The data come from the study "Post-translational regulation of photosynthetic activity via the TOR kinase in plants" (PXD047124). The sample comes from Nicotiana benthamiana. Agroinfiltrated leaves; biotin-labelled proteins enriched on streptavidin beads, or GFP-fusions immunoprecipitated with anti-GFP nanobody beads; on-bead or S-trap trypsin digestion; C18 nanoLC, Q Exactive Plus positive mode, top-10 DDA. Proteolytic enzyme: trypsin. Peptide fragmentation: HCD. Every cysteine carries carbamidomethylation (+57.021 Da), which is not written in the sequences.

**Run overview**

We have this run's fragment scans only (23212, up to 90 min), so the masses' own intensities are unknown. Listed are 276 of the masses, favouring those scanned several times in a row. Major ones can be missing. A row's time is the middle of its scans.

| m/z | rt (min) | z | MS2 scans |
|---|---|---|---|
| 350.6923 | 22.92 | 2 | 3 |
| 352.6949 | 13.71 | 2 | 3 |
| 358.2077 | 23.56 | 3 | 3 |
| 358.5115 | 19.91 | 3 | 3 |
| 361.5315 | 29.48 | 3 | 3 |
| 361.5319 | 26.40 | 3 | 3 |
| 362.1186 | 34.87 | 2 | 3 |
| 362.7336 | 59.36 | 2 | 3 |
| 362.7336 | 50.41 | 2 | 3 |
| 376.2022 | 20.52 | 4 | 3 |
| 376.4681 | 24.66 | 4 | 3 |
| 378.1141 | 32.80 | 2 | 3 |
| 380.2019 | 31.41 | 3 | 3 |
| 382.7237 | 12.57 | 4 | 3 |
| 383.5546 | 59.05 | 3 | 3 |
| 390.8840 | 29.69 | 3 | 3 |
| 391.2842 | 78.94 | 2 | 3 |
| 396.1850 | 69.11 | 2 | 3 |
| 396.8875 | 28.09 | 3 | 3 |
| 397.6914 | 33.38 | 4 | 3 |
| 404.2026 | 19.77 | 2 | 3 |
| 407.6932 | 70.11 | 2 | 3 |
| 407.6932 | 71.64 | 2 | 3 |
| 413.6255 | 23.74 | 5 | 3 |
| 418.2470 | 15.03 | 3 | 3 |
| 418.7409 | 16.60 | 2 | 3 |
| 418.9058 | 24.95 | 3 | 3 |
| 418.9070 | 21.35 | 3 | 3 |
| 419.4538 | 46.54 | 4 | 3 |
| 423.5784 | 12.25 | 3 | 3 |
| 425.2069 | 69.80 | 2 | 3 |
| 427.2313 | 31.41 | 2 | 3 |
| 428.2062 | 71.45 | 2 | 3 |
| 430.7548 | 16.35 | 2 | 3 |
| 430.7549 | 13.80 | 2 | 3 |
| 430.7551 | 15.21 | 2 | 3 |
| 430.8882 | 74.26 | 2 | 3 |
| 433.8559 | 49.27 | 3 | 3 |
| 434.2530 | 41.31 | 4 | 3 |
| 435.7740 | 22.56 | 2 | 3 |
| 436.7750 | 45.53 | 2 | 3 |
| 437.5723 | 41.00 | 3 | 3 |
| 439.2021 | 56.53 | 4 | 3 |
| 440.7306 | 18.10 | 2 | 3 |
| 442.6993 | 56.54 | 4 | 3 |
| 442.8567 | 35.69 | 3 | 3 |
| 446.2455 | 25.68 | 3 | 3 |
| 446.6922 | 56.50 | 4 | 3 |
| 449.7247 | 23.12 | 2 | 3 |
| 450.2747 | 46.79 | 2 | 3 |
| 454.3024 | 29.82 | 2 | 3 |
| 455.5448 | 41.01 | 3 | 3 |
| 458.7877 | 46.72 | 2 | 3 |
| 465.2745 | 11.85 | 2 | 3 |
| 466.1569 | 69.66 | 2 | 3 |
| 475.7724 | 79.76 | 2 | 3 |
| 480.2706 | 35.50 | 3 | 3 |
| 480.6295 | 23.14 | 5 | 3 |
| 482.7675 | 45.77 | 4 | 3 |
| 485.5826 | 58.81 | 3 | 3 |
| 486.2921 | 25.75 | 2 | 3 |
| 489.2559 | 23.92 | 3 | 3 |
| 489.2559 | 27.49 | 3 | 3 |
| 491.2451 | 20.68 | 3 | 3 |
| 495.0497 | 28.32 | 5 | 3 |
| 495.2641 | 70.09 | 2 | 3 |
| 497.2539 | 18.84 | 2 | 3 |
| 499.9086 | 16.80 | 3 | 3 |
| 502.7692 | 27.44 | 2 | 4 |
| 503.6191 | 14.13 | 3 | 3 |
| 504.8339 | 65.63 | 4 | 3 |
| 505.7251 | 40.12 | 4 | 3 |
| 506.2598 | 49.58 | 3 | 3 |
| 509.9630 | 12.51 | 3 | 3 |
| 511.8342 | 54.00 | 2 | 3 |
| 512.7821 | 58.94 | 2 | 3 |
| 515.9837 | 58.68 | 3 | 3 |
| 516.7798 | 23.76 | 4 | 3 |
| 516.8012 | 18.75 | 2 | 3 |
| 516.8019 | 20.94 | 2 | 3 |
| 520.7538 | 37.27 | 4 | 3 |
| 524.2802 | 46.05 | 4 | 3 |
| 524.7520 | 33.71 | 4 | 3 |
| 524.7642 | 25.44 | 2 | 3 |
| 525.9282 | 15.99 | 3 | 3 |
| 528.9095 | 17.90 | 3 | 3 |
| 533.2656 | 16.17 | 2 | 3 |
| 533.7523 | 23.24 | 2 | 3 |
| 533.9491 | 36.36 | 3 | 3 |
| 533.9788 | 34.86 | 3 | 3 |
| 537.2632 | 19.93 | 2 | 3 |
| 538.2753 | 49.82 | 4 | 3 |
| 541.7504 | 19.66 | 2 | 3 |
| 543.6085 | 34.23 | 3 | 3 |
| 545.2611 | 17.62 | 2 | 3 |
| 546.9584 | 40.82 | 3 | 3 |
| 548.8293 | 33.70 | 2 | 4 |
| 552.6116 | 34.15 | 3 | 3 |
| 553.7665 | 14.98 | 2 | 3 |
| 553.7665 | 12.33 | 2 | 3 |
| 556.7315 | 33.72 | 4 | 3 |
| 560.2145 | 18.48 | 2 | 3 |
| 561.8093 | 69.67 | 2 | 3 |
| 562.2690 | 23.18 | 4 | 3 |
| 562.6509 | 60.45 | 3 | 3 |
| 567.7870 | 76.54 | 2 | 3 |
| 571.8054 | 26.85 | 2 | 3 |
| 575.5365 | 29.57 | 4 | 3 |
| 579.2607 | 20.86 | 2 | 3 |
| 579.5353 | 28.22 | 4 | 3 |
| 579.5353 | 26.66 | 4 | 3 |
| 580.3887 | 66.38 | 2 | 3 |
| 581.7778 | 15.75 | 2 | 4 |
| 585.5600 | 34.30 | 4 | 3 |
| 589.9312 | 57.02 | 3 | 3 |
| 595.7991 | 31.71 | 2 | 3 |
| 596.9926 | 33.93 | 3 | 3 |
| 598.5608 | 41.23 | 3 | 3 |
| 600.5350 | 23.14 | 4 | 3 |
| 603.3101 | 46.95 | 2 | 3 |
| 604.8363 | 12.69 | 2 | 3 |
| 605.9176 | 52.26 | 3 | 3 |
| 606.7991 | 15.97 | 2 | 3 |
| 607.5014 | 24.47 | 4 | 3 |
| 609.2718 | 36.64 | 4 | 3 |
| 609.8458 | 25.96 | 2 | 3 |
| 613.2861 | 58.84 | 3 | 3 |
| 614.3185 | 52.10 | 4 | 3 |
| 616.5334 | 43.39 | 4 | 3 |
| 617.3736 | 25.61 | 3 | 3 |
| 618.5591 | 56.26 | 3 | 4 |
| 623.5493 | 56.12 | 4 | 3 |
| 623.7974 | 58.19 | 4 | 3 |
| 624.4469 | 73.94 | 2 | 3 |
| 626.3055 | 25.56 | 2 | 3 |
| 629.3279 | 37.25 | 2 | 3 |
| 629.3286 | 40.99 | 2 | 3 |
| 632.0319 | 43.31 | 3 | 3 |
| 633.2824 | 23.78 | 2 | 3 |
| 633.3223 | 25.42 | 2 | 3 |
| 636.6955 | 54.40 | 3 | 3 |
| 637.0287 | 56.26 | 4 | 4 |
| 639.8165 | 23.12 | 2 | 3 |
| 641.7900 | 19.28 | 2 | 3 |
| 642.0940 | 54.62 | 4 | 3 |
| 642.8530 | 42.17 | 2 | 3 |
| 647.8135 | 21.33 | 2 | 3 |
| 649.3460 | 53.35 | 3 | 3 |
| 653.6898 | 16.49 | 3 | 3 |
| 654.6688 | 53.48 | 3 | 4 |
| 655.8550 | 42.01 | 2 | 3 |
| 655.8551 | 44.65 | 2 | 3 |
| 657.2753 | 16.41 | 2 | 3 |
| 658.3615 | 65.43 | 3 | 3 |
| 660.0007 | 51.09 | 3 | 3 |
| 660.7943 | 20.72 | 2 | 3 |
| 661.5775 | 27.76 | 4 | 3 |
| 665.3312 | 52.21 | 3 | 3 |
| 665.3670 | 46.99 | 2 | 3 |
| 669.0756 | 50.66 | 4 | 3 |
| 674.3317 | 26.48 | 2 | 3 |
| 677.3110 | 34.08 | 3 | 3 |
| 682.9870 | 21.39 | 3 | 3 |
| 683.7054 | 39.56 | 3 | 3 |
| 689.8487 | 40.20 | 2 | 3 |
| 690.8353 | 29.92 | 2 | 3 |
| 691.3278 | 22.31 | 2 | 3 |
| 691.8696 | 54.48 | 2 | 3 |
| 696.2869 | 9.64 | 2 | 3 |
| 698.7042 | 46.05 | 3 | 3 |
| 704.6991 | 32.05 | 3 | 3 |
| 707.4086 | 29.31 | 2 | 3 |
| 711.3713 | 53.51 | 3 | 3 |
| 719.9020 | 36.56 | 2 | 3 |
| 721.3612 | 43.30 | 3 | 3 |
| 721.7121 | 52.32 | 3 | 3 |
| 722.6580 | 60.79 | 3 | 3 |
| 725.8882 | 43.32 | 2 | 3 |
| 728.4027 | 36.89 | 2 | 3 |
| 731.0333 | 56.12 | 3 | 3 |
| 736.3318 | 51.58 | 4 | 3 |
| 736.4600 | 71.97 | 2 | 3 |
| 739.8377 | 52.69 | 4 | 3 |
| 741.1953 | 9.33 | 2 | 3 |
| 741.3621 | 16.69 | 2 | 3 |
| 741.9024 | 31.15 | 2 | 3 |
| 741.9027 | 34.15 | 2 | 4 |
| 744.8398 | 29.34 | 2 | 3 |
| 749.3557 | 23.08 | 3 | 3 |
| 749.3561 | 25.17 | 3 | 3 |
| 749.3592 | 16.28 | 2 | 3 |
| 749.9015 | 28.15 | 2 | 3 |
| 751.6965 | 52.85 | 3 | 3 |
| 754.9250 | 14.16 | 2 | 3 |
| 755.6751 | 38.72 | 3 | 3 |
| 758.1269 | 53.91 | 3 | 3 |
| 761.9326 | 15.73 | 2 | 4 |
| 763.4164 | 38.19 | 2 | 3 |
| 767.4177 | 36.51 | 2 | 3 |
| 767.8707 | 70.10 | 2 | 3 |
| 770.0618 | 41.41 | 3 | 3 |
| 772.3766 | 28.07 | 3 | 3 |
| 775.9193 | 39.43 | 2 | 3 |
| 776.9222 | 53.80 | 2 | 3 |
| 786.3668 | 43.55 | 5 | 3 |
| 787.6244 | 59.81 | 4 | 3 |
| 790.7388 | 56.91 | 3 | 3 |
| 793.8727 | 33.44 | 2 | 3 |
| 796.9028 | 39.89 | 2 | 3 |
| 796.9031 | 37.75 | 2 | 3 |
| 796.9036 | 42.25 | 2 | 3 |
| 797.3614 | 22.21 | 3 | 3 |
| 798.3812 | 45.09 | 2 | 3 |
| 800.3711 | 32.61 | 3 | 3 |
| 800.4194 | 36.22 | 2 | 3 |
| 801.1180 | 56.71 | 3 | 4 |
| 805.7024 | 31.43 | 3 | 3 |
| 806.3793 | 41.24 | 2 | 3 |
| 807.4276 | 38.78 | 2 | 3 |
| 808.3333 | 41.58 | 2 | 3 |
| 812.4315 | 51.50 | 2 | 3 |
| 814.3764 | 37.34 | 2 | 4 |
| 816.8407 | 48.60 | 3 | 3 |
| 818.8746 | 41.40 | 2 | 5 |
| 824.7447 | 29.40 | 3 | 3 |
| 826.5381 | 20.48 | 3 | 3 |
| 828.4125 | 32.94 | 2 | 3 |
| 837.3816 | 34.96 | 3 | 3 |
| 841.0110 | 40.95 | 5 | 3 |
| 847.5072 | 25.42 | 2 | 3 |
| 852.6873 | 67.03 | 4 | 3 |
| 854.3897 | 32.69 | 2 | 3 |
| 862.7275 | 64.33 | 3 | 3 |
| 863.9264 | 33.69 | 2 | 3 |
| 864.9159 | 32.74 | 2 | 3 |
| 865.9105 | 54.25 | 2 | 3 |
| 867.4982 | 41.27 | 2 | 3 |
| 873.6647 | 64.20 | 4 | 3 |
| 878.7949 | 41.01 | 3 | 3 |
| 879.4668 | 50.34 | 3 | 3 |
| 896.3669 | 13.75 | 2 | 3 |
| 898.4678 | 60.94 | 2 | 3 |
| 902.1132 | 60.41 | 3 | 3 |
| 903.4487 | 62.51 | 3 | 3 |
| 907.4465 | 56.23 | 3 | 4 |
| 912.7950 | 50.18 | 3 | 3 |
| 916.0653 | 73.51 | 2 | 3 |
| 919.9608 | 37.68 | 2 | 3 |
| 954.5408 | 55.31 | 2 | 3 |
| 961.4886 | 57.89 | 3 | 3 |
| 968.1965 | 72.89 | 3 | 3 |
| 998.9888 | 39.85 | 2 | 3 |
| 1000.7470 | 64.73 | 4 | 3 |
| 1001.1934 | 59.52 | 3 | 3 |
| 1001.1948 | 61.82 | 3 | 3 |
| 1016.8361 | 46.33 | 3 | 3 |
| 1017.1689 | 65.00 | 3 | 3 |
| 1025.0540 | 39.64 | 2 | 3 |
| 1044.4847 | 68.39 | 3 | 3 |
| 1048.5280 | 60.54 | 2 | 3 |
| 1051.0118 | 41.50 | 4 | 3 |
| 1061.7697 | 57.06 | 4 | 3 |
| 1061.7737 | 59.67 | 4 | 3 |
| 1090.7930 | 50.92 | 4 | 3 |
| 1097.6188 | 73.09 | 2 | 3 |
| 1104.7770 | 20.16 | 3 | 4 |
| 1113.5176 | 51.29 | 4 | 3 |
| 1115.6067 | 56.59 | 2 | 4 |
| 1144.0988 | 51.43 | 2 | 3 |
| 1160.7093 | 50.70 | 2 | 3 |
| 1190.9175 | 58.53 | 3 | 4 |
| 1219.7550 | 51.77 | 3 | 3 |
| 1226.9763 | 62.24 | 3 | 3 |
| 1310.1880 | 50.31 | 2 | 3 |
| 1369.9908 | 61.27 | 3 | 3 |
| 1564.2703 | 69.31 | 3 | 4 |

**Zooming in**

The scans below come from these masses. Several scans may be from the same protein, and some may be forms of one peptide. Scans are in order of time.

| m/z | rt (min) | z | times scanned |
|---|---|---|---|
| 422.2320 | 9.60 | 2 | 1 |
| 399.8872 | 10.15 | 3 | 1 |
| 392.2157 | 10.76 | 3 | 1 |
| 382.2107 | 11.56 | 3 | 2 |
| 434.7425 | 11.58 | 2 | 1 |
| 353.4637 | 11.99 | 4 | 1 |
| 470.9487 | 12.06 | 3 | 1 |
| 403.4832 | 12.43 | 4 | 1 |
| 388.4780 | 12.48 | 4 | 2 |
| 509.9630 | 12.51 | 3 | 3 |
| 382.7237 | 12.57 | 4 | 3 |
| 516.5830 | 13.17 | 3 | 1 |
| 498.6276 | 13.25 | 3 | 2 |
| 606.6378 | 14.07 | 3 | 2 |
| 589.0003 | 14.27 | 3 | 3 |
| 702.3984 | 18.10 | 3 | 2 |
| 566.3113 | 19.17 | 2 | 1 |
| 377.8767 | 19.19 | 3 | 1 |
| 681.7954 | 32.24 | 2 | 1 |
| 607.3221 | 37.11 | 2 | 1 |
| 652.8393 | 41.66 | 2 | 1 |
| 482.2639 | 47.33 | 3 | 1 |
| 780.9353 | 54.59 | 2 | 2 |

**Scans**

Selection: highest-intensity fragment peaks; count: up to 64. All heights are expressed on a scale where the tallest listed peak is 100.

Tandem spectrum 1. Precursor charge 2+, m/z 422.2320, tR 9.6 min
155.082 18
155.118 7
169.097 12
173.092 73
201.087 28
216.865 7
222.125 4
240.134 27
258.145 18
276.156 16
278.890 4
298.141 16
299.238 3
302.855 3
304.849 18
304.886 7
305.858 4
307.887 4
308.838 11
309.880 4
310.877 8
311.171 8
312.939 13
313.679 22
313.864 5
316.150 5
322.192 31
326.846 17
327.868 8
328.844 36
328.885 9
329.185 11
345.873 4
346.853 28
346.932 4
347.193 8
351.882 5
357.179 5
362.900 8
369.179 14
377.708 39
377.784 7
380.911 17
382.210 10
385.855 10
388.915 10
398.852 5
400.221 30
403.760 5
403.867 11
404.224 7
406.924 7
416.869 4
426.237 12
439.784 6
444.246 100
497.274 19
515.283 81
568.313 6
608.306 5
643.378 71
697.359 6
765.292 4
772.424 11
Peaks accounted for:
  276.156 y2
  347.193 y3
  444.246 y4
  515.283 y5
  258.145 y5 2+
  643.378 y6
  322.192 y6 2+
  772.424 y7
  201.087 b2
  329.185 b3
  400.221 b4
  497.274 b5
  568.313 b6
  697.359 b7
  426.237 y4-H2O
  313.679 y6-NH3 2+
  377.708 y7-H2O 2+
  311.171 b3-H2O
  382.210 b4-H2O
  240.134 b5-H2O 2+
  173.092 a2
  169.097 int(AP)
  298.141 int(PAE)
  369.179 int(APAE)
Best hit: AEKAPAEK, probability 99%

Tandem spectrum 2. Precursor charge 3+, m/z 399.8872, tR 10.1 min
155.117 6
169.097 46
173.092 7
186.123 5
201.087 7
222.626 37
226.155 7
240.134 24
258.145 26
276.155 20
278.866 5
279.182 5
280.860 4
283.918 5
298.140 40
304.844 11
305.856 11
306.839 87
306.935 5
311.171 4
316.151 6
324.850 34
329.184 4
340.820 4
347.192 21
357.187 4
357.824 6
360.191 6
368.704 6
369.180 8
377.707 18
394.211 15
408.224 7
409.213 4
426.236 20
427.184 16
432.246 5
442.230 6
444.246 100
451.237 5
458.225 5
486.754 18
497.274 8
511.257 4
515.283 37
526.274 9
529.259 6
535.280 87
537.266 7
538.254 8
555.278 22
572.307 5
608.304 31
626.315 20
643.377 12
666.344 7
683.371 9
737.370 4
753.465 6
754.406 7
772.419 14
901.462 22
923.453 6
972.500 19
Peaks accounted for:
  276.155 y2
  347.192 y3
  444.246 y4
  222.626 y4 2+
  515.283 y5
  258.145 y5 2+
  643.377 y6
  772.419 y7
  901.462 y8
  451.237 y8 2+
  972.500 y9
  486.754 y9 2+
  535.280 y10 2+
  357.187 y10 3+
  226.155 b2
  426.236 b4
  555.278 b5
  683.371 b6
  754.406 b7
  377.707 b7 2+
  526.274 b10 2+
  329.184 y3-H2O
  497.274 y5-H2O
  442.230 y8-H2O 2+
  279.182 b3-H2O
  408.224 b4-H2O
  537.266 b5-H2O
  538.254 b5-NH3
  666.344 b6-NH3
  368.704 b7-H2O 2+
  394.211 precursor-NH3 3+
  169.097 int(PA)
  173.092 int(AE-CO)
  201.087 int(AE)
  240.134 int(APA)
  298.140 int(PAE)
  427.184 int(PAEE)
  458.225 int(AEEK)
  626.315 int(PAEEKA)
Best hit: KPAEEKAPAEK, probability 99%

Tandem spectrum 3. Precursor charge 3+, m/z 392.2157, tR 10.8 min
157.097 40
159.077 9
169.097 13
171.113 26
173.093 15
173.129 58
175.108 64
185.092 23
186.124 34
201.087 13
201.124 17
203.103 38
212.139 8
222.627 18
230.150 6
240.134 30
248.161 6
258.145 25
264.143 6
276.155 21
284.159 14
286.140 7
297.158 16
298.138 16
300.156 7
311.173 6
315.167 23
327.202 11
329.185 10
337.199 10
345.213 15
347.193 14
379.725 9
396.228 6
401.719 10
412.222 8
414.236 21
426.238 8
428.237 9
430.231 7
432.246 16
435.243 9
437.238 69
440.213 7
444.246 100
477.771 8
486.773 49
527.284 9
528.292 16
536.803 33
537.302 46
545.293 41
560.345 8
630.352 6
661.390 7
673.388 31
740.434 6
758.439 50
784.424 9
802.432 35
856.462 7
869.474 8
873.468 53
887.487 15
Peaks accounted for:
  276.155 y2
  347.193 y3
  444.246 y4
  222.627 y4 2+
  545.293 y5
  673.388 y6
  337.199 y6 2+
  802.432 y7
  401.719 y7 2+
  873.468 y8
  437.238 y8 2+
  486.773 y9 2+
  537.302 y10 2+
  203.103 b2
  630.352 b6
  258.145 y2-H2O
  329.185 y3-H2O
  426.238 y4-H2O
  527.284 y5-H2O
  264.143 y5-H2O 2+
  784.424 y7-H2O
  428.237 y8-H2O 2+
  477.771 y9-H2O 2+
  528.292 y10-H2O 2+
  185.092 b2-H2O
  284.159 b3-H2O
  175.108 a2
  169.097 int(PA)
  171.113 int(VA)
  173.093 int(AE-CO)
  173.129 int(TV-CO)
  201.087 int(AE)
  201.124 int(TV)
  212.139 int(KT-H2O)
  230.150 int(KT)
  298.138 int(PAE)
  300.156 int(VAE)
  327.202 int(KTP)
  430.231 int(AEKT)
Best hit: TTVAEKTPAEK, probability 99%
Likely also present: VGKEPTKSPTK (3+, m/z 391.23): b2 157.097, y2 248.161, y3 345.213, b4 414.236, y4 432.246, y5 560.345, y6 661.390, b7 740.434, y7 758.439, y8 887.487

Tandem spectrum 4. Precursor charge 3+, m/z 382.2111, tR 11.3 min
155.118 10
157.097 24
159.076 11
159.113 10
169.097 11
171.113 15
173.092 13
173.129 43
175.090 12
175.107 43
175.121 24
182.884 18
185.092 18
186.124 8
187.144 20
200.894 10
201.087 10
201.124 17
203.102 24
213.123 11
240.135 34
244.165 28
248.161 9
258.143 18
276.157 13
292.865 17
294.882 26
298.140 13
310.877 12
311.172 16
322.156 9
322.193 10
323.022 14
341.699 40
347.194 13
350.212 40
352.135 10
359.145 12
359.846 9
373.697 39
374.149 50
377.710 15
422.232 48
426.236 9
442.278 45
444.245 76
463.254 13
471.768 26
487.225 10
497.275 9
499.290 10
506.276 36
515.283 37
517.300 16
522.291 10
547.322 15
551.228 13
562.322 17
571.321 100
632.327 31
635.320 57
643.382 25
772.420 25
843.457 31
Relative to scan 1, the neutral mass is about 301.16 Da heavier. Shared peaks include that scan's y2, y3, y4, y5, y5 2+, y6, y6 2+ and y7.
Peaks accounted for:
  276.157 y2
  347.194 y3
  444.245 y4
  515.283 y5
  258.143 y5 2+
  643.382 y6
  322.193 y6 2+
  772.420 y7
  843.457 y8
  422.232 y8 2+
  471.768 y9 2+
  522.291 y10 2+
  203.102 b2
  426.236 y4-H2O
  497.275 y5-H2O
  377.710 y7-H2O 2+
  463.254 y9-NH3 2+
  185.092 b2-H2O
  175.107 a2
  240.135 int(APA)
  298.140 int(PAE)
Best hit: TTVAEKAPAEK, probability 99%

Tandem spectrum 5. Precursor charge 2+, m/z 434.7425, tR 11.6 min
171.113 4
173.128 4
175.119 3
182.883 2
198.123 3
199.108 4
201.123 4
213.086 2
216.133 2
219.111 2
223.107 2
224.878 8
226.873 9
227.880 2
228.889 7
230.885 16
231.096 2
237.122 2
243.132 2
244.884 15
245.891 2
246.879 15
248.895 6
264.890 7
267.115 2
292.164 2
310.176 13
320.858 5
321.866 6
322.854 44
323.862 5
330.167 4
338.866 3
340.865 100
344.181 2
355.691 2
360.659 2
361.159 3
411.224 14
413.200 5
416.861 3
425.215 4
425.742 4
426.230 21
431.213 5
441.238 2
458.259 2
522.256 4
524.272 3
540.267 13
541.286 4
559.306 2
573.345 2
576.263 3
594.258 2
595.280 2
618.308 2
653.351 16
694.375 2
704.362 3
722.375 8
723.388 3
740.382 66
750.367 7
Peaks accounted for:
  310.176 y2
  411.224 y3
  540.267 y4
  653.351 y5
  740.382 y6
  216.133 b2
  458.259 b4
  559.306 b5
  722.375 b6
  292.164 y2-H2O
  522.256 y4-H2O
  198.123 b2-H2O
  199.108 b2-NH3
  441.238 b4-NH3
  704.362 b6-H2O
  694.375 a6
  426.230 precursor-NH3 2+
  330.167 int(SIE)
  344.181 int(IET)
  431.213 int(SIET)
Best hit: KSIETYK, probability 99%

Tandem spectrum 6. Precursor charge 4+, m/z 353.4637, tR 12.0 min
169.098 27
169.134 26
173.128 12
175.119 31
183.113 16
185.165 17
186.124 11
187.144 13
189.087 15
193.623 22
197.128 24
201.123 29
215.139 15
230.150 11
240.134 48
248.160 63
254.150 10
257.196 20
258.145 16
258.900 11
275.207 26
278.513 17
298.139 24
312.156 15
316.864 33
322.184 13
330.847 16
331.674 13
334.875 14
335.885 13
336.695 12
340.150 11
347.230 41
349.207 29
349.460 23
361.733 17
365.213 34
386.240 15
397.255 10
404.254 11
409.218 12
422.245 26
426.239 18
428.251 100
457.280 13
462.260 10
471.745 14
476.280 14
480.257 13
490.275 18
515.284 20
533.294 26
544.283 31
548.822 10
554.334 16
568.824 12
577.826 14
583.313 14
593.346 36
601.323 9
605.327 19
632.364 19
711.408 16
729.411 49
Peaks accounted for:
  275.207 y2
  404.254 y3
  533.294 y4
  632.364 y5
  729.411 y6
  365.213 y6 2+
  593.346 y10 2+
  428.251 y11 3+
  426.239 b4
  554.334 b5
  568.824 b10 2+
  422.245 b11 3+
  257.196 y2-H2O
  386.240 y3-H2O
  193.623 y3-H2O 2+
  515.284 y4-H2O
  258.145 y4-H2O 2+
  711.408 y6-H2O
  548.822 y9-H2O 2+
  349.207 precursor-NH3 4+
  298.139 int(PAE)
  457.280 int(AEKK)
  583.313 int(PVEEK)
  349.460 precursor-NH3 4+ iso1
Best hit: KPAEKKPVEEKK, probability 99%

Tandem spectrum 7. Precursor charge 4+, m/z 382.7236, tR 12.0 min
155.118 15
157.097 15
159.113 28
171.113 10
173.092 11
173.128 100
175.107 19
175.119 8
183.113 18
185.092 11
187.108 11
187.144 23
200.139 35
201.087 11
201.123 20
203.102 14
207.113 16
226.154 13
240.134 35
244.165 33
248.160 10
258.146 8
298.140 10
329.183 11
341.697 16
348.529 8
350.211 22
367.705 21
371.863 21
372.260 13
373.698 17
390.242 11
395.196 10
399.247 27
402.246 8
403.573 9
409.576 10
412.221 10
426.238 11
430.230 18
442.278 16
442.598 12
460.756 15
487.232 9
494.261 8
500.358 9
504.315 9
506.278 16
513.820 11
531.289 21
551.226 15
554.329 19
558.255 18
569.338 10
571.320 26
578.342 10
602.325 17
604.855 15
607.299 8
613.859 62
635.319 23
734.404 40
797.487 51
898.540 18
Against scan 3, this peptide measures about 353.24 Da heavier. Recurring here: scan 3's b2. Shifted by that mass, divided by the ion's charge: scan 3's y4 to 797.487 (y7 here), y4 2+ to 399.247 (y7 2+ here), y5 to 898.540 (y8 here), y6 2+ to 513.820 (y9 2+ here), y7 2+ to 578.342 (y10 2+ here).
Peaks accounted for:
  244.165 y2
  372.260 y3
  500.358 y4
  797.487 y7
  399.247 y7 2+
  898.540 y8
  513.820 y9 2+
  578.342 y10 2+
  613.859 y11 2+
  409.576 y11 3+
  442.598 y12 3+
  203.102 b2
  226.154 y2-H2O
  390.242 y7-H2O 2+
  569.338 y10-H2O 2+
  604.855 y11-H2O 2+
  185.092 b2-H2O
  175.107 a2
  298.140 int(PAE)
  329.183 int(AEK)
  426.238 int(PAEK)
  430.230 int(AEKT)
  554.329 int(PAEKK)
Best hit: TTVAEKTPAEKKPK, probability 99%

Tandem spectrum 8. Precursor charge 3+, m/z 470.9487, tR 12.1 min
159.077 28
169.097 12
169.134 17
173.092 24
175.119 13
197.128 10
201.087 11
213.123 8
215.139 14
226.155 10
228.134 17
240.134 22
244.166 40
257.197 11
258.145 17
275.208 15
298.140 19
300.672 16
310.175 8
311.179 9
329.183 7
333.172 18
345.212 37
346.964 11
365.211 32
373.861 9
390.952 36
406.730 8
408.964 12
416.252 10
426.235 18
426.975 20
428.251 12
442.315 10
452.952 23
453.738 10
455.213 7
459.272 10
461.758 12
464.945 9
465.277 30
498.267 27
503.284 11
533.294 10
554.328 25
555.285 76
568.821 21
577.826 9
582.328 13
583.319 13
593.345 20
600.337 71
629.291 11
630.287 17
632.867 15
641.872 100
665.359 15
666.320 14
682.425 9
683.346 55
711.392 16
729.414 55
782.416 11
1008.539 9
Same neutral mass as scan 6, in a different charge state and at about the same time. Shared peaks include scan 6's b5, b10 2+, y2, y4, y6, y6 2+, y10 2+ and y11 3+.
Peaks accounted for:
  275.208 y2
  533.294 y4
  729.414 y6
  365.211 y6 2+
  593.345 y10 2+
  641.872 y11 2+
  428.251 y11 3+
  226.155 b2
  426.235 b4
  554.328 b5
  682.425 b6
  568.821 b10 2+
  632.867 b11 2+
  257.197 y2-H2O
  258.145 y4-H2O 2+
  464.945 precursor-H2O 3+
  465.277 precursor-NH3 3+
  298.140 int(PAE)
  329.183 int(AEK)
  455.213 int(PVEE)
Best hit: KPAEKKPVEEKK, probability 99%

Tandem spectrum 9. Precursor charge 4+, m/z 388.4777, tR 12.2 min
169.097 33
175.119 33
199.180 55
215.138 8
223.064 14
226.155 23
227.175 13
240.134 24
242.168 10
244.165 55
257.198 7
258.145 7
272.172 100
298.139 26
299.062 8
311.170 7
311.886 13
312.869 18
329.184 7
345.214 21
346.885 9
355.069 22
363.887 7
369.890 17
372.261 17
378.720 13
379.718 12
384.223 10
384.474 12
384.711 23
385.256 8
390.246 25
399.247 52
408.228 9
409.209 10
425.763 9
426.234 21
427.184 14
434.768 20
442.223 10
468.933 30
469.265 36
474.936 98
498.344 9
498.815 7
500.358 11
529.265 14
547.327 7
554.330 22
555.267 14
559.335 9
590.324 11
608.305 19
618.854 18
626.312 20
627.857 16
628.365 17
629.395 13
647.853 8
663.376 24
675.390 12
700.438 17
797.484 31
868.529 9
Relative to scan 2, this peptide measures about 353.24 Da heavier. The peaks in common include that scan's b2 and b4. Shifted by that mass, divided by the ion's charge: scan 2's y2 to 629.395 (y5 here), y3 to 700.438 (y6 here), y4 to 797.484 (y7 here), y4 2+ to 399.247 (y7 2+ here), y5 to 868.529 (y8 here).
Peaks accounted for:
  244.165 y2
  372.261 y3
  500.358 y4
  629.395 y5
  700.438 y6
  797.484 y7
  399.247 y7 2+
  868.529 y8
  434.768 y8 2+
  498.815 y9 2+
  627.857 y11 2+
  663.376 y12 2+
  474.936 y13 3+
  226.155 b2
  426.234 b4
  590.324 b11 2+
  468.933 b13 3+
  242.168 y4-NH3 2+
  390.246 y7-H2O 2+
  425.763 y8-H2O 2+
  554.330 y10-H2O 2+
  618.854 y11-H2O 2+
  408.228 b4-H2O
  409.209 b4-NH3
  384.223 precursor-NH3 4+
  169.097 int(PA)
  240.134 int(APA)
  257.198 int(KK)
  258.145 int(EK)
  298.139 int(PAE)
  311.170 int(EKA-H2O)
  329.184 int(EKA)
  427.184 int(PAEE)
  626.312 int(PAEEKA)
  384.474 precursor-NH3 4+ iso1
  469.265 b13 3+ iso1
Best hit: KPAEEKAPAEKKPK, probability 99%

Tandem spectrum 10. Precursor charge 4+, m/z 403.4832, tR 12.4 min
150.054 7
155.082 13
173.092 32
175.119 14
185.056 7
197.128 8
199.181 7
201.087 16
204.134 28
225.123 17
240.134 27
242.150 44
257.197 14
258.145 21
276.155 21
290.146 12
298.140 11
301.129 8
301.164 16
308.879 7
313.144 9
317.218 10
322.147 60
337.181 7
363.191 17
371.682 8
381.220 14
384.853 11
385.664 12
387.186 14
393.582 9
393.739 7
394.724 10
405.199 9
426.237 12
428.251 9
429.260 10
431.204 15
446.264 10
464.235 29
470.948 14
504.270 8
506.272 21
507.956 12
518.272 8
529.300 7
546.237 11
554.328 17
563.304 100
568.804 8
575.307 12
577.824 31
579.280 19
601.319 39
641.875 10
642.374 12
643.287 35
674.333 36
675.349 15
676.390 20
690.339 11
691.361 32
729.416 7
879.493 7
Peaks accounted for:
  276.155 y2
  405.199 y3
  504.270 y4
  601.319 y5
  301.164 y5 2+
  729.416 y6
  429.260 y7 2+
  529.300 y9 2+
  577.824 y10 2+
  641.875 y11 2+
  428.251 y11 3+
  470.948 y12 3+
  201.087 b2
  554.328 b5
  258.145 y2-H2O
  387.186 y3-H2O
  173.092 a2
  298.140 int(PAE)
  426.237 int(KPAE)
  642.374 y11 2+ iso1
Best hit: AEKKPAEKKPVEEK, probability 99%

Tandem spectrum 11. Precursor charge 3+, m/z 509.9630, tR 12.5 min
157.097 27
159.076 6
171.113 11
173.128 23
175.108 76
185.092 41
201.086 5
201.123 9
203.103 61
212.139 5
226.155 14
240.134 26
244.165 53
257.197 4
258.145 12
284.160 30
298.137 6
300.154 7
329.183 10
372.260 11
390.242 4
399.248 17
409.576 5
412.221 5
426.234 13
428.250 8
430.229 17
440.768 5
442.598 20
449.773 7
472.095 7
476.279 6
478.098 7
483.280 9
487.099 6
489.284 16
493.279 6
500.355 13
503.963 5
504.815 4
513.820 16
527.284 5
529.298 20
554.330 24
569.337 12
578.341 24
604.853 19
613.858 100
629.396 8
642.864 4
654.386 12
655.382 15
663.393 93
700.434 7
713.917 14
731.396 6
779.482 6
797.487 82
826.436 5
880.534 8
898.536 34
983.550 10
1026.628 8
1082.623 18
The same neutral mass as scan 7, in a different charge state and at about the same time. The peaks in common include scan 7's y7, y7 2+, y8, y9 2+, y10 2+, y11 2+, y11 3+ and y12 3+.
Peaks accounted for:
  244.165 y2
  372.260 y3
  500.355 y4
  629.396 y5
  700.434 y6
  797.487 y7
  399.248 y7 2+
  898.536 y8
  449.773 y8 2+
  1026.628 y9
  513.820 y9 2+
  578.341 y10 2+
  613.858 y11 2+
  409.576 y11 3+
  663.393 y12 2+
  442.598 y12 3+
  713.917 y13 2+
  476.279 y13 3+
  203.103 b2
  731.396 b7
  642.864 b12 2+
  226.155 y2-H2O
  779.482 y7-H2O
  390.242 y7-H2O 2+
  440.768 y8-H2O 2+
  504.815 y9-H2O 2+
  569.337 y10-H2O 2+
  604.853 y11-H2O 2+
  654.386 y12-H2O 2+
  185.092 b2-H2O
  284.160 b3-H2O
  175.108 a2
  503.963 precursor-H2O 3+
  171.113 int(VA)
  173.128 int(TV-CO)
  201.086 int(AE)
  201.123 int(TV)
  240.134 int(EK-H2O)
  257.197 int(KK)
  258.145 int(EK)
  300.154 int(VAE)
  329.183 int(AEK)
  426.234 int(PAEK)
  428.250 int(VAEK)
  430.229 int(AEKT)
  554.330 int(PAEKK)
Best hit: TTVAEKTPAEKKPK, probability 99%

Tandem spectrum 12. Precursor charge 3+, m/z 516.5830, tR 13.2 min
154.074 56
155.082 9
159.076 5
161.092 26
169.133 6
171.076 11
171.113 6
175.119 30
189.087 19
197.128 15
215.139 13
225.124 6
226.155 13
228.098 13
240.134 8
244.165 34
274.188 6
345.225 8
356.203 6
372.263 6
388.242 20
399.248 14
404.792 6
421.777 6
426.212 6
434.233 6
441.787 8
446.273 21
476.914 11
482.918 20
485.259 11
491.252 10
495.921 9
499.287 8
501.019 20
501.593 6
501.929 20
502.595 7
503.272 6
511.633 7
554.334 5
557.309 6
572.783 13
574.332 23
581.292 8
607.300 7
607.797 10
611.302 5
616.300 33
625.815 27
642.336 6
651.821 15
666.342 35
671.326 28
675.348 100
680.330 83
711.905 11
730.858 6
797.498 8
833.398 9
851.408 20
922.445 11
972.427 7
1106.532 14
Peaks accounted for:
  175.119 y1
  388.242 y3
  503.272 y4
  434.233 y8 2+
  491.252 y9 2+
  572.783 y10 2+
  616.300 y11 2+
  651.821 y12 2+
  680.330 y13 2+
  730.858 y14 2+
  189.087 b2
  485.259 y4-H2O
  642.336 y6-NH3
  607.300 y11-H2O 2+
  671.326 y13-H2O 2+
  171.076 b2-H2O
  228.098 b3-H2O
  161.092 a2
  607.797 y11-H2O 2+ iso1
Best hit: STGASYNAHGVN[+0.9840]GRR, probability 95%

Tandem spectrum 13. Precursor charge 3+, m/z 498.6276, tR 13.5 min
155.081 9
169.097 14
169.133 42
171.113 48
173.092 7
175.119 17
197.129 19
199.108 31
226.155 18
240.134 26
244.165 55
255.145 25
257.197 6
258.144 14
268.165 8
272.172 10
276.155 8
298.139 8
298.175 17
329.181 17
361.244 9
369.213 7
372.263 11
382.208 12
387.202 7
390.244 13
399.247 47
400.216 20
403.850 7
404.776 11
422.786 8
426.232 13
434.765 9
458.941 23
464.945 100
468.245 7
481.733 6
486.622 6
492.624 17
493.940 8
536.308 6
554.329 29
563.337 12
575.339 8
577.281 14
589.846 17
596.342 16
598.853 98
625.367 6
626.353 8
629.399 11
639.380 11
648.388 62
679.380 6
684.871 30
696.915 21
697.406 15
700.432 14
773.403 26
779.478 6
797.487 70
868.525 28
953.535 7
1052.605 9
Peaks accounted for:
  244.165 y2
  372.263 y3
  629.399 y5
  700.432 y6
  797.487 y7
  399.247 y7 2+
  868.525 y8
  434.765 y8 2+
  563.337 y10 2+
  598.853 y11 2+
  648.388 y12 2+
  696.915 y13 2+
  464.945 y13 3+
  199.108 b2
  298.175 b3
  369.213 b4
  626.353 b6
  226.155 y2-H2O
  779.478 y7-H2O
  390.244 y7-H2O 2+
  554.329 y10-H2O 2+
  589.846 y11-H2O 2+
  639.380 y12-H2O 2+
  679.380 b7-H2O
  171.113 a2
  492.624 precursor-H2O 3+
  169.097 int(AP)
  169.133 int(PV-CO)
  197.129 int(PV)
  240.134 int(APA)
  257.197 int(KK)
  258.144 int(EK)
  268.165 int(PVA)
  298.139 int(PAE)
  329.181 int(AEK)
  400.216 int(AEKA)
  426.232 int(EKAP)
  596.342 int(PVAEKA)
Best hit: TPVAEKAPAEKKPK, probability 99%

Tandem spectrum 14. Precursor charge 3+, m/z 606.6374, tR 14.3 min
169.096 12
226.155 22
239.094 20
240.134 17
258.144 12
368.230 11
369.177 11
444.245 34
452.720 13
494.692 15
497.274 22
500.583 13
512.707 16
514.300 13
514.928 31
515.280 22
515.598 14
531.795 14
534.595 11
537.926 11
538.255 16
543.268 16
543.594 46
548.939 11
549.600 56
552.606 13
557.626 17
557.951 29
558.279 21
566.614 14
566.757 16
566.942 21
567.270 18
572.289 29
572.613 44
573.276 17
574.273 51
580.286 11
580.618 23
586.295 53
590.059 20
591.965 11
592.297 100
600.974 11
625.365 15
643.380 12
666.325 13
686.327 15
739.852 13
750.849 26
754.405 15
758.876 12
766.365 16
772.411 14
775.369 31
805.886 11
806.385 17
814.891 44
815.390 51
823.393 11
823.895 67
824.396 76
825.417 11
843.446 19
Peaks accounted for: none made
Best hit: no peptide assigned

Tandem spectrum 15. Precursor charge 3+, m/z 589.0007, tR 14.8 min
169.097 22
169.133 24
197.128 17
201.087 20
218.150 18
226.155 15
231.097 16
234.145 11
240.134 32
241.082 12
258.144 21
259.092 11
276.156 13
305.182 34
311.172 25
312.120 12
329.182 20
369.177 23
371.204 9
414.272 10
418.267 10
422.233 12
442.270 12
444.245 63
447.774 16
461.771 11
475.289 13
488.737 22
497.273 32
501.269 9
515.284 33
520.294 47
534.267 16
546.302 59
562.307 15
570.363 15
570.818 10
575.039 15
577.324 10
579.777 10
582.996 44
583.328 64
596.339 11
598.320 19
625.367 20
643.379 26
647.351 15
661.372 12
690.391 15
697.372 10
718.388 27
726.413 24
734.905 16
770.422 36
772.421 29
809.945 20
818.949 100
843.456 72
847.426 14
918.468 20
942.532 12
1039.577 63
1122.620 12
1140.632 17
Against scan 1, the neutral mass is about 921.53 Da heavier. Shared peaks include that scan's y2, y4, y5, y5 2+, y6 and y7. Shifted by that mass: that scan's b2 to 1122.620 (b11 here).
Peaks accounted for:
  276.156 y2
  444.245 y4
  515.284 y5
  258.144 y5 2+
  643.379 y6
  772.421 y7
  843.456 y8
  422.233 y8 2+
  942.532 y9
  1039.577 y10
  520.294 y10 2+
  1140.632 y11
  570.818 y11 2+
  734.905 y14 2+
  770.422 y15 2+
  818.949 y16 2+
  546.302 y16 3+
  226.155 b2
  497.273 b5
  625.367 b6
  726.413 b7
  461.771 b9 2+
  1122.620 b11
  661.372 b13 2+
  809.945 b16 2+
  329.182 y3-H2O
  562.307 y11-NH3 2+
  240.134 b5-H2O 2+
  582.996 precursor-H2O 3+
  583.328 precursor-NH3 3+
  169.097 int(PA)
  169.133 int(PV-CO)
  197.128 int(PV)
  201.087 int(AE)
  369.177 int(PAAE)
  596.339 int(PVAEKA)
  598.320 int(PAAEKT)
Best hit: KPAAEKTPVAEKAPAEK, probability 99%

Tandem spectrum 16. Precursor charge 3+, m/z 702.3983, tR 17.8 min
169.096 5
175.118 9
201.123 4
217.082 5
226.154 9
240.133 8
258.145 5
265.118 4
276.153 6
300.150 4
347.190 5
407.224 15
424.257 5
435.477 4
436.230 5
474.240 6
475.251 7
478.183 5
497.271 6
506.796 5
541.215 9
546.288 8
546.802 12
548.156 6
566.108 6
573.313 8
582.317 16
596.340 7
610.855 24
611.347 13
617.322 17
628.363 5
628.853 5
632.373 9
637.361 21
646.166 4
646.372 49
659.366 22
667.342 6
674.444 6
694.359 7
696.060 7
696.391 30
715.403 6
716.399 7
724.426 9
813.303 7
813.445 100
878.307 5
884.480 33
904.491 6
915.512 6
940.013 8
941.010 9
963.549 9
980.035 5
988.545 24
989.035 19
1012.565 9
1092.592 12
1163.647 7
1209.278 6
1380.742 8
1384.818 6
Peaks accounted for:
  276.153 y2
  347.190 y3
  475.251 y5
  546.288 y6
  617.322 y7
  716.399 y8
  813.445 y9
  407.224 y9 2+
  884.480 y10
  1012.565 y11
  506.796 y11 2+
  1380.742 y15
  989.035 y20 2+
  226.154 b2
  611.347 b11 2+
  915.512 b19 2+
  980.035 b20 2+
  258.145 y2-H2O
  696.391 precursor-H2O 3+
  169.096 int(PA)
  240.133 int(PAA)
  497.271 int(PAAEK)
Best hit: KPAEK[+43.0058]KPAAEKAPVAAGAAEK, probability 55%; KPAEKK[+43.0058]PAAEKAPVAAGAAEK, probability 25%
The doubt is over which residue is modified.

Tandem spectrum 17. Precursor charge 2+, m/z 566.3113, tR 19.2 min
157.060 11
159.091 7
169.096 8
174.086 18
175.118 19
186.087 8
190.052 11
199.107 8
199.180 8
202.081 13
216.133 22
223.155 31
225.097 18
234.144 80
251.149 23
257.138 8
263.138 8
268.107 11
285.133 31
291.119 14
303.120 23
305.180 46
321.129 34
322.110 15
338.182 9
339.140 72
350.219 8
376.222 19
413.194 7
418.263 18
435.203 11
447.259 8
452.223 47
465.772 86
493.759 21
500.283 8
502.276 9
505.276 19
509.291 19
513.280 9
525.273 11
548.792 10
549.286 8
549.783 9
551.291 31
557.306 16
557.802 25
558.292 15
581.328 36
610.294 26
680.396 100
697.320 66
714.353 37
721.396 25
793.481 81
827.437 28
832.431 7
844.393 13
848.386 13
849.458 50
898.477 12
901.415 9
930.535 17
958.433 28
Peaks accounted for:
  234.144 y2
  305.180 y3
  418.263 y4
  581.328 y5
  680.396 y6
  793.481 y7
  930.535 y8
  465.772 y8 2+
  509.291 y9 2+
  202.081 b2
  339.140 b3
  452.223 b4
  551.291 b5
  714.353 b6
  827.437 b7
  898.477 b8
  216.133 y2-H2O
  500.283 y9-H2O 2+
  321.129 b3-H2O
  322.110 b3-NH3
  697.320 b6-NH3
  174.086 a2
  557.306 precursor-H2O 2+
  557.802 precursor-NH3 2+
  223.155 int(HI-CO)
  225.097 int(SH)
  251.149 int(HI)
  263.138 int(VY)
  338.182 int(SHI)
  350.219 int(HIV)
  376.222 int(IVY)
  447.259 int(VYLA)
  513.280 int(HIVY)
Best hit: NSHIVYLASK, probability 99%

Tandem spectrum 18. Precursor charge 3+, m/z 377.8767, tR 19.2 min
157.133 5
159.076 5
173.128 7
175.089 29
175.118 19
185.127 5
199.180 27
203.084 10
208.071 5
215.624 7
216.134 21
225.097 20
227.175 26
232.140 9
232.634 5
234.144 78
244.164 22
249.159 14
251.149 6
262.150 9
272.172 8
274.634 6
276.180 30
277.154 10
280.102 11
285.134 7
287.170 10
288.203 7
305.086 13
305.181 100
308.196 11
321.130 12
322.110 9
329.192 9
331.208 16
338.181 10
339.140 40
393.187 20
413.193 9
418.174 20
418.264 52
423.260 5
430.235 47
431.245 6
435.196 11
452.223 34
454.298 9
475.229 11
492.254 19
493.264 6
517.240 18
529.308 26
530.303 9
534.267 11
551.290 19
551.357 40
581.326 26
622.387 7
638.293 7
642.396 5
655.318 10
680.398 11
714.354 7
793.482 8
Same neutral mass as scan 17, at another charge and at about the same time. Recurring here: scan 17's b5, b6, y2, y3, y4, y5, y6 and y7.
Peaks accounted for:
  234.144 y2
  305.181 y3
  418.264 y4
  581.326 y5
  680.398 y6
  793.482 y7
  339.140 b3
  452.223 b4
  551.290 b5
  714.354 b6
  216.134 y2-H2O
  287.170 y3-H2O
  321.130 b3-H2O
  322.110 b3-NH3
  435.196 b4-NH3
  534.267 b5-NH3
  157.133 int(LA-CO)
  159.076 int(AS)
  185.127 int(LA)
  225.097 int(SH)
  249.159 int(YL-CO)
  251.149 int(HI)
  277.154 int(YL)
  338.181 int(SHI)
Best hit: NSHIVYLASK, probability 99%

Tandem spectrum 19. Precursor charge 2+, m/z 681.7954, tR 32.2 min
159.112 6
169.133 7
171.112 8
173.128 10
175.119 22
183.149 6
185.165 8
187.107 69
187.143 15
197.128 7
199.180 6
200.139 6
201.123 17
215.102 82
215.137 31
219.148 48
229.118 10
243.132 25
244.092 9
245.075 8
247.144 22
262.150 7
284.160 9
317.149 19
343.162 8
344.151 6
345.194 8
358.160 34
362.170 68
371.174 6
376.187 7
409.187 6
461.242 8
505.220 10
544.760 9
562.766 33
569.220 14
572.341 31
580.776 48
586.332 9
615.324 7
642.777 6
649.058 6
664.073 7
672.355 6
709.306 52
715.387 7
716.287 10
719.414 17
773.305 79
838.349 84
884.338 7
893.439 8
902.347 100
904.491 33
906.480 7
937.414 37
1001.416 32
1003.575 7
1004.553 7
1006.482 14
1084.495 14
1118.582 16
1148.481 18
Peaks accounted for:
  175.119 y1
  262.150 y2
  409.187 y3
  569.220 y4
  716.287 y5
  773.305 y6
  902.347 y7
  1001.416 y8
  1148.481 y9
  215.102 b2
  362.170 b3
  461.242 b4
  505.220 y4-CH4SO
  709.306 y6-CH4SO
  838.349 y7-CH4SO
  884.338 y7-H2O
  937.414 y8-CH4SO
  187.107 a2
  376.187 int(FVE)
Best hit: DVFVEGFCM[+15.9949]SR, probability 99%
Likely also present: IEDVGQFPSLGAK (2+, m/z 680.86): b2 243.132, b3 358.160, y6 572.341, y9 904.491, y11 1118.582

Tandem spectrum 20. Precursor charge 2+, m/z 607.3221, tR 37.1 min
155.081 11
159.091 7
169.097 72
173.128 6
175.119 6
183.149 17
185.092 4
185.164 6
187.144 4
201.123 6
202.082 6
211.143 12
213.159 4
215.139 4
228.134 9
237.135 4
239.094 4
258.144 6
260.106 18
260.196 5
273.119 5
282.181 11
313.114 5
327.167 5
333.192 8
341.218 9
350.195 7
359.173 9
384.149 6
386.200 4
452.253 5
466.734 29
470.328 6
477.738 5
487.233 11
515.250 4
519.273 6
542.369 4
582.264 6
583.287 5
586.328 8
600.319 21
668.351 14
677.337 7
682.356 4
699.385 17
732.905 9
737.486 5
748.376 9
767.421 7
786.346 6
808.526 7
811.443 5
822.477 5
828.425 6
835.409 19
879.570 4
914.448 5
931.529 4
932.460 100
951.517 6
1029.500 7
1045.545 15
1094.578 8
Peaks accounted for:
  333.192 y2
  519.273 y3
  677.337 y5
  748.376 y6
  835.409 y7
  932.460 y8
  466.734 y8 2+
  1045.545 y9
  169.097 b2
  282.181 b3
  914.448 y8-H2O
  183.149 int(PL-CO)
  185.092 int(PS)
  211.143 int(PL)
  327.167 int(PSAA)
  159.091 immonium W
Best hit: APLPSAASWWK, probability 99%

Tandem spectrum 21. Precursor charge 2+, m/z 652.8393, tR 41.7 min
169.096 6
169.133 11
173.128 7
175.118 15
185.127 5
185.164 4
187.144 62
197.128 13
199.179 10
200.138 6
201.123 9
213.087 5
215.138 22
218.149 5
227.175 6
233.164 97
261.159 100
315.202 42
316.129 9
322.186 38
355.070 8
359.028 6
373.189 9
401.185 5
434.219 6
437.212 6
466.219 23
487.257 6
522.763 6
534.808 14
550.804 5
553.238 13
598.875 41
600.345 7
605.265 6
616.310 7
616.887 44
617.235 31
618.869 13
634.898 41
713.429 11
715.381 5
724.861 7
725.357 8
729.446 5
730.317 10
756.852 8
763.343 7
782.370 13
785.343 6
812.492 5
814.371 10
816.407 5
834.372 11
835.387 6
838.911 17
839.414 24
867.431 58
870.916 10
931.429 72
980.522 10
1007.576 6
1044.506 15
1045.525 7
Peaks accounted for:
  218.149 y2
  315.202 y3
  616.310 y5
  763.343 y6
  834.372 y7
  931.429 y8
  466.219 y8 2+
  1044.506 y9
  522.763 y9 2+
  261.159 b2
  200.138 y2-H2O
  201.123 y2-NH3
  867.431 y8-CH4SO
  434.219 y8-CH4SO 2+
  980.522 y9-CH4SO
  233.164 a2
  316.129 int(PAM[+15.9949])
  617.235 int(PAM[+15.9949]WD)
Best hit: FLLPAM[+15.9949]WDPAK, probability 99%

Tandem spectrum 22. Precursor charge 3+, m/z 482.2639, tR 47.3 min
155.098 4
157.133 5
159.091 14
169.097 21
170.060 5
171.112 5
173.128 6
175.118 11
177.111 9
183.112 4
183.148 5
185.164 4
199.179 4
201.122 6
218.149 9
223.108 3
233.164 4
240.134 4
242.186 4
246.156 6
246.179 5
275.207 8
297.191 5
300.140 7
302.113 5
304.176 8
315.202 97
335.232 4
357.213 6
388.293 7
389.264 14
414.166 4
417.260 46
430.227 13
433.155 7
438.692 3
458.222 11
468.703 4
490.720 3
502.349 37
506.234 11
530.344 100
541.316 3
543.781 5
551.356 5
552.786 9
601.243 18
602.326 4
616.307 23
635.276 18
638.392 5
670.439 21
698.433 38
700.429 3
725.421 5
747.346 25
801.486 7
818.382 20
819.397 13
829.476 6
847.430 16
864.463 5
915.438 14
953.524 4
Compared with scan 21, this peptide measures about 140.11 Da heavier. The peaks in common include scan 21's y2, y3 and y5.
Peaks accounted for:
  218.149 y2
  315.202 y3
  430.227 y4
  616.307 y5
  747.346 y6
  818.382 y7
  915.438 y8
  458.222 y8 2+
  304.176 b2
  417.260 b3
  530.344 b4
  698.433 b6
  829.476 b7
  201.122 y2-NH3
  297.191 y3-H2O
  300.140 y5-NH3 2+
  389.264 a3
  502.349 a4
  670.439 a6
  169.097 int(PA)
  302.113 int(WD)
  433.155 int(MWD)
  601.243 int(PAMWD)
  159.091 immonium W
Best hit: RFLLPAMWDPAK, probability 99%

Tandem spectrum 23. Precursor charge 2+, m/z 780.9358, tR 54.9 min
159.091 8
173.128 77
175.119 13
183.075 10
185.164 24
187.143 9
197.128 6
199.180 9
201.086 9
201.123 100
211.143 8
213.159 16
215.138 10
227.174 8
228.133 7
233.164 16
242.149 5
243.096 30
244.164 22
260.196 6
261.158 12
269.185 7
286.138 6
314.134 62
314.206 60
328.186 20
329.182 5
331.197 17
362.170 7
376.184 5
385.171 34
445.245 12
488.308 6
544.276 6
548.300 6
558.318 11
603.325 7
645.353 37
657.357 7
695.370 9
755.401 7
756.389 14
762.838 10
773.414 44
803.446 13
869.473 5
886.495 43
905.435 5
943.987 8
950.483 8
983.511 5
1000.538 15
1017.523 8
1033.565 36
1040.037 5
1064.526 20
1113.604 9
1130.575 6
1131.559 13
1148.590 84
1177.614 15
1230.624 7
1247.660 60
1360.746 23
Peaks accounted for:
  244.164 y2
  331.197 y3
  445.245 y4
  558.318 y5
  645.353 y6
  773.414 y7
  886.495 y8
  1033.565 y9
  1148.590 y10
  1247.660 y11
  1360.746 y12
  201.123 b2
  314.206 b3
  755.401 y7-H2O
  756.389 y7-NH3
  869.473 y8-NH3
  1130.575 y10-H2O
  1131.559 y10-NH3
  1230.624 y11-NH3
  657.357 b6-H2O
  173.128 a2
  185.164 int(IV-CO)
  199.180 int(II-CO)
  213.159 int(IV)
  227.174 int(II)
  228.133 int(LN)
  233.164 int(FL-CO)
  242.149 int(LQ)
  261.158 int(FL)
  328.186 int(IVD)
  329.182 int(LQS)
  362.170 int(VDF)
  376.184 int(DFL)
Best hit: SIIVDFLQSLNSPK, probability 99%

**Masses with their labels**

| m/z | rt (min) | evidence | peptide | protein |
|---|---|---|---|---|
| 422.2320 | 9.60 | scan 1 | AEKAPAEK | a variant or close relative of H2b |
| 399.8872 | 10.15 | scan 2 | KPAEEKAPAEK | a variant or close relative of H2b |
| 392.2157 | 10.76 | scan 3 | TTVAEKTPAEK | a variant or close relative of H2b |
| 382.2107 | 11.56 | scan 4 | TTVAEKAPAEK | a variant or close relative of H2b |
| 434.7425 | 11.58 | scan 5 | KSIETYK | a variant or close relative of H2b |
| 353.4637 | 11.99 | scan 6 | KPAEKKPVEEKK | a variant or close relative of H2b |
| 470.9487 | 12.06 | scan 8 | KPAEKKPVEEKK | a variant or close relative of H2b |
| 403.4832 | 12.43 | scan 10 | AEKKPAEKKPVEEK | a variant or close relative of H2b |
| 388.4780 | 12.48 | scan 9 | KPAEEKAPAEKKPK | a variant or close relative of H2b |
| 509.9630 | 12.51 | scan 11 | TTVAEKTPAEKKPK | a variant or close relative of H2b |
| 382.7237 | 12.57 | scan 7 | TTVAEKTPAEKKPK | a variant or close relative of H2b |
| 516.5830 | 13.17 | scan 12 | STGASYNAHGVN[+0.9840]GRR | Protein EXORDIUM-like 2 (A0A1U7V7E4) |
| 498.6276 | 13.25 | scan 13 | TPVAEKAPAEKKPK | a variant or close relative of H2b |
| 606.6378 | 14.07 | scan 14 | no label | - |
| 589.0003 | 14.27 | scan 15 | KPAAEKTPVAEKAPAEK | a variant or close relative of H2b |
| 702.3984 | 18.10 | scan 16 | KPAEK[+43.0058]KPAAEKAPVAAGAAEK (uncertain) | H2b, if the peptide is right |
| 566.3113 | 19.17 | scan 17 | NSHIVYLASK | Protein EXORDIUM-like 2 (A0A1U7V7E4) |
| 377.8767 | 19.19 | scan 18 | NSHIVYLASK | Protein EXORDIUM-like 2 (A0A1U7V7E4) |
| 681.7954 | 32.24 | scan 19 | DVFVEGFCM[+15.9949]SR | Protein EXORDIUM-like 2 (A0A1U7V7E4) |
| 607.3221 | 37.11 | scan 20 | APLPSAASWWK | Protein EXORDIUM-like 2 (A0A1U7V7E4) |
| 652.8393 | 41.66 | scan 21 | FLLPAM[+15.9949]WDPAK | Protein EXORDIUM-like 2 (A0A1U7V7E4) |
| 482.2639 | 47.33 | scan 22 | RFLLPAMWDPAK | Protein EXORDIUM-like 2 (A0A1U7V7E4) |
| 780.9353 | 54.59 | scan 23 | SIIVDFLQSLNSPK | Protein EXORDIUM-like 2 (A0A1U7V7E4) |

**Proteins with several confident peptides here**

- Scans 1, 2, 3, 4, 5, 6, 7, 8, 9, 10, 11, 13 and 15: 11 peptides of Histone H2B (H2b, A2IBL2, Nicotiana benthamiana) or of its close relatives. Scan 16 may belong here too.
- Scans 12, 17, 18, 19, 20, 21, 22 and 23: 7 peptides of Protein EXORDIUM-like 2 (LOC104213159, A0A1U7V7E4, Nicotiana sylvestris). These scans cover residues 67-91, 122-131, 147-157 and 270-295 of its 302 residues.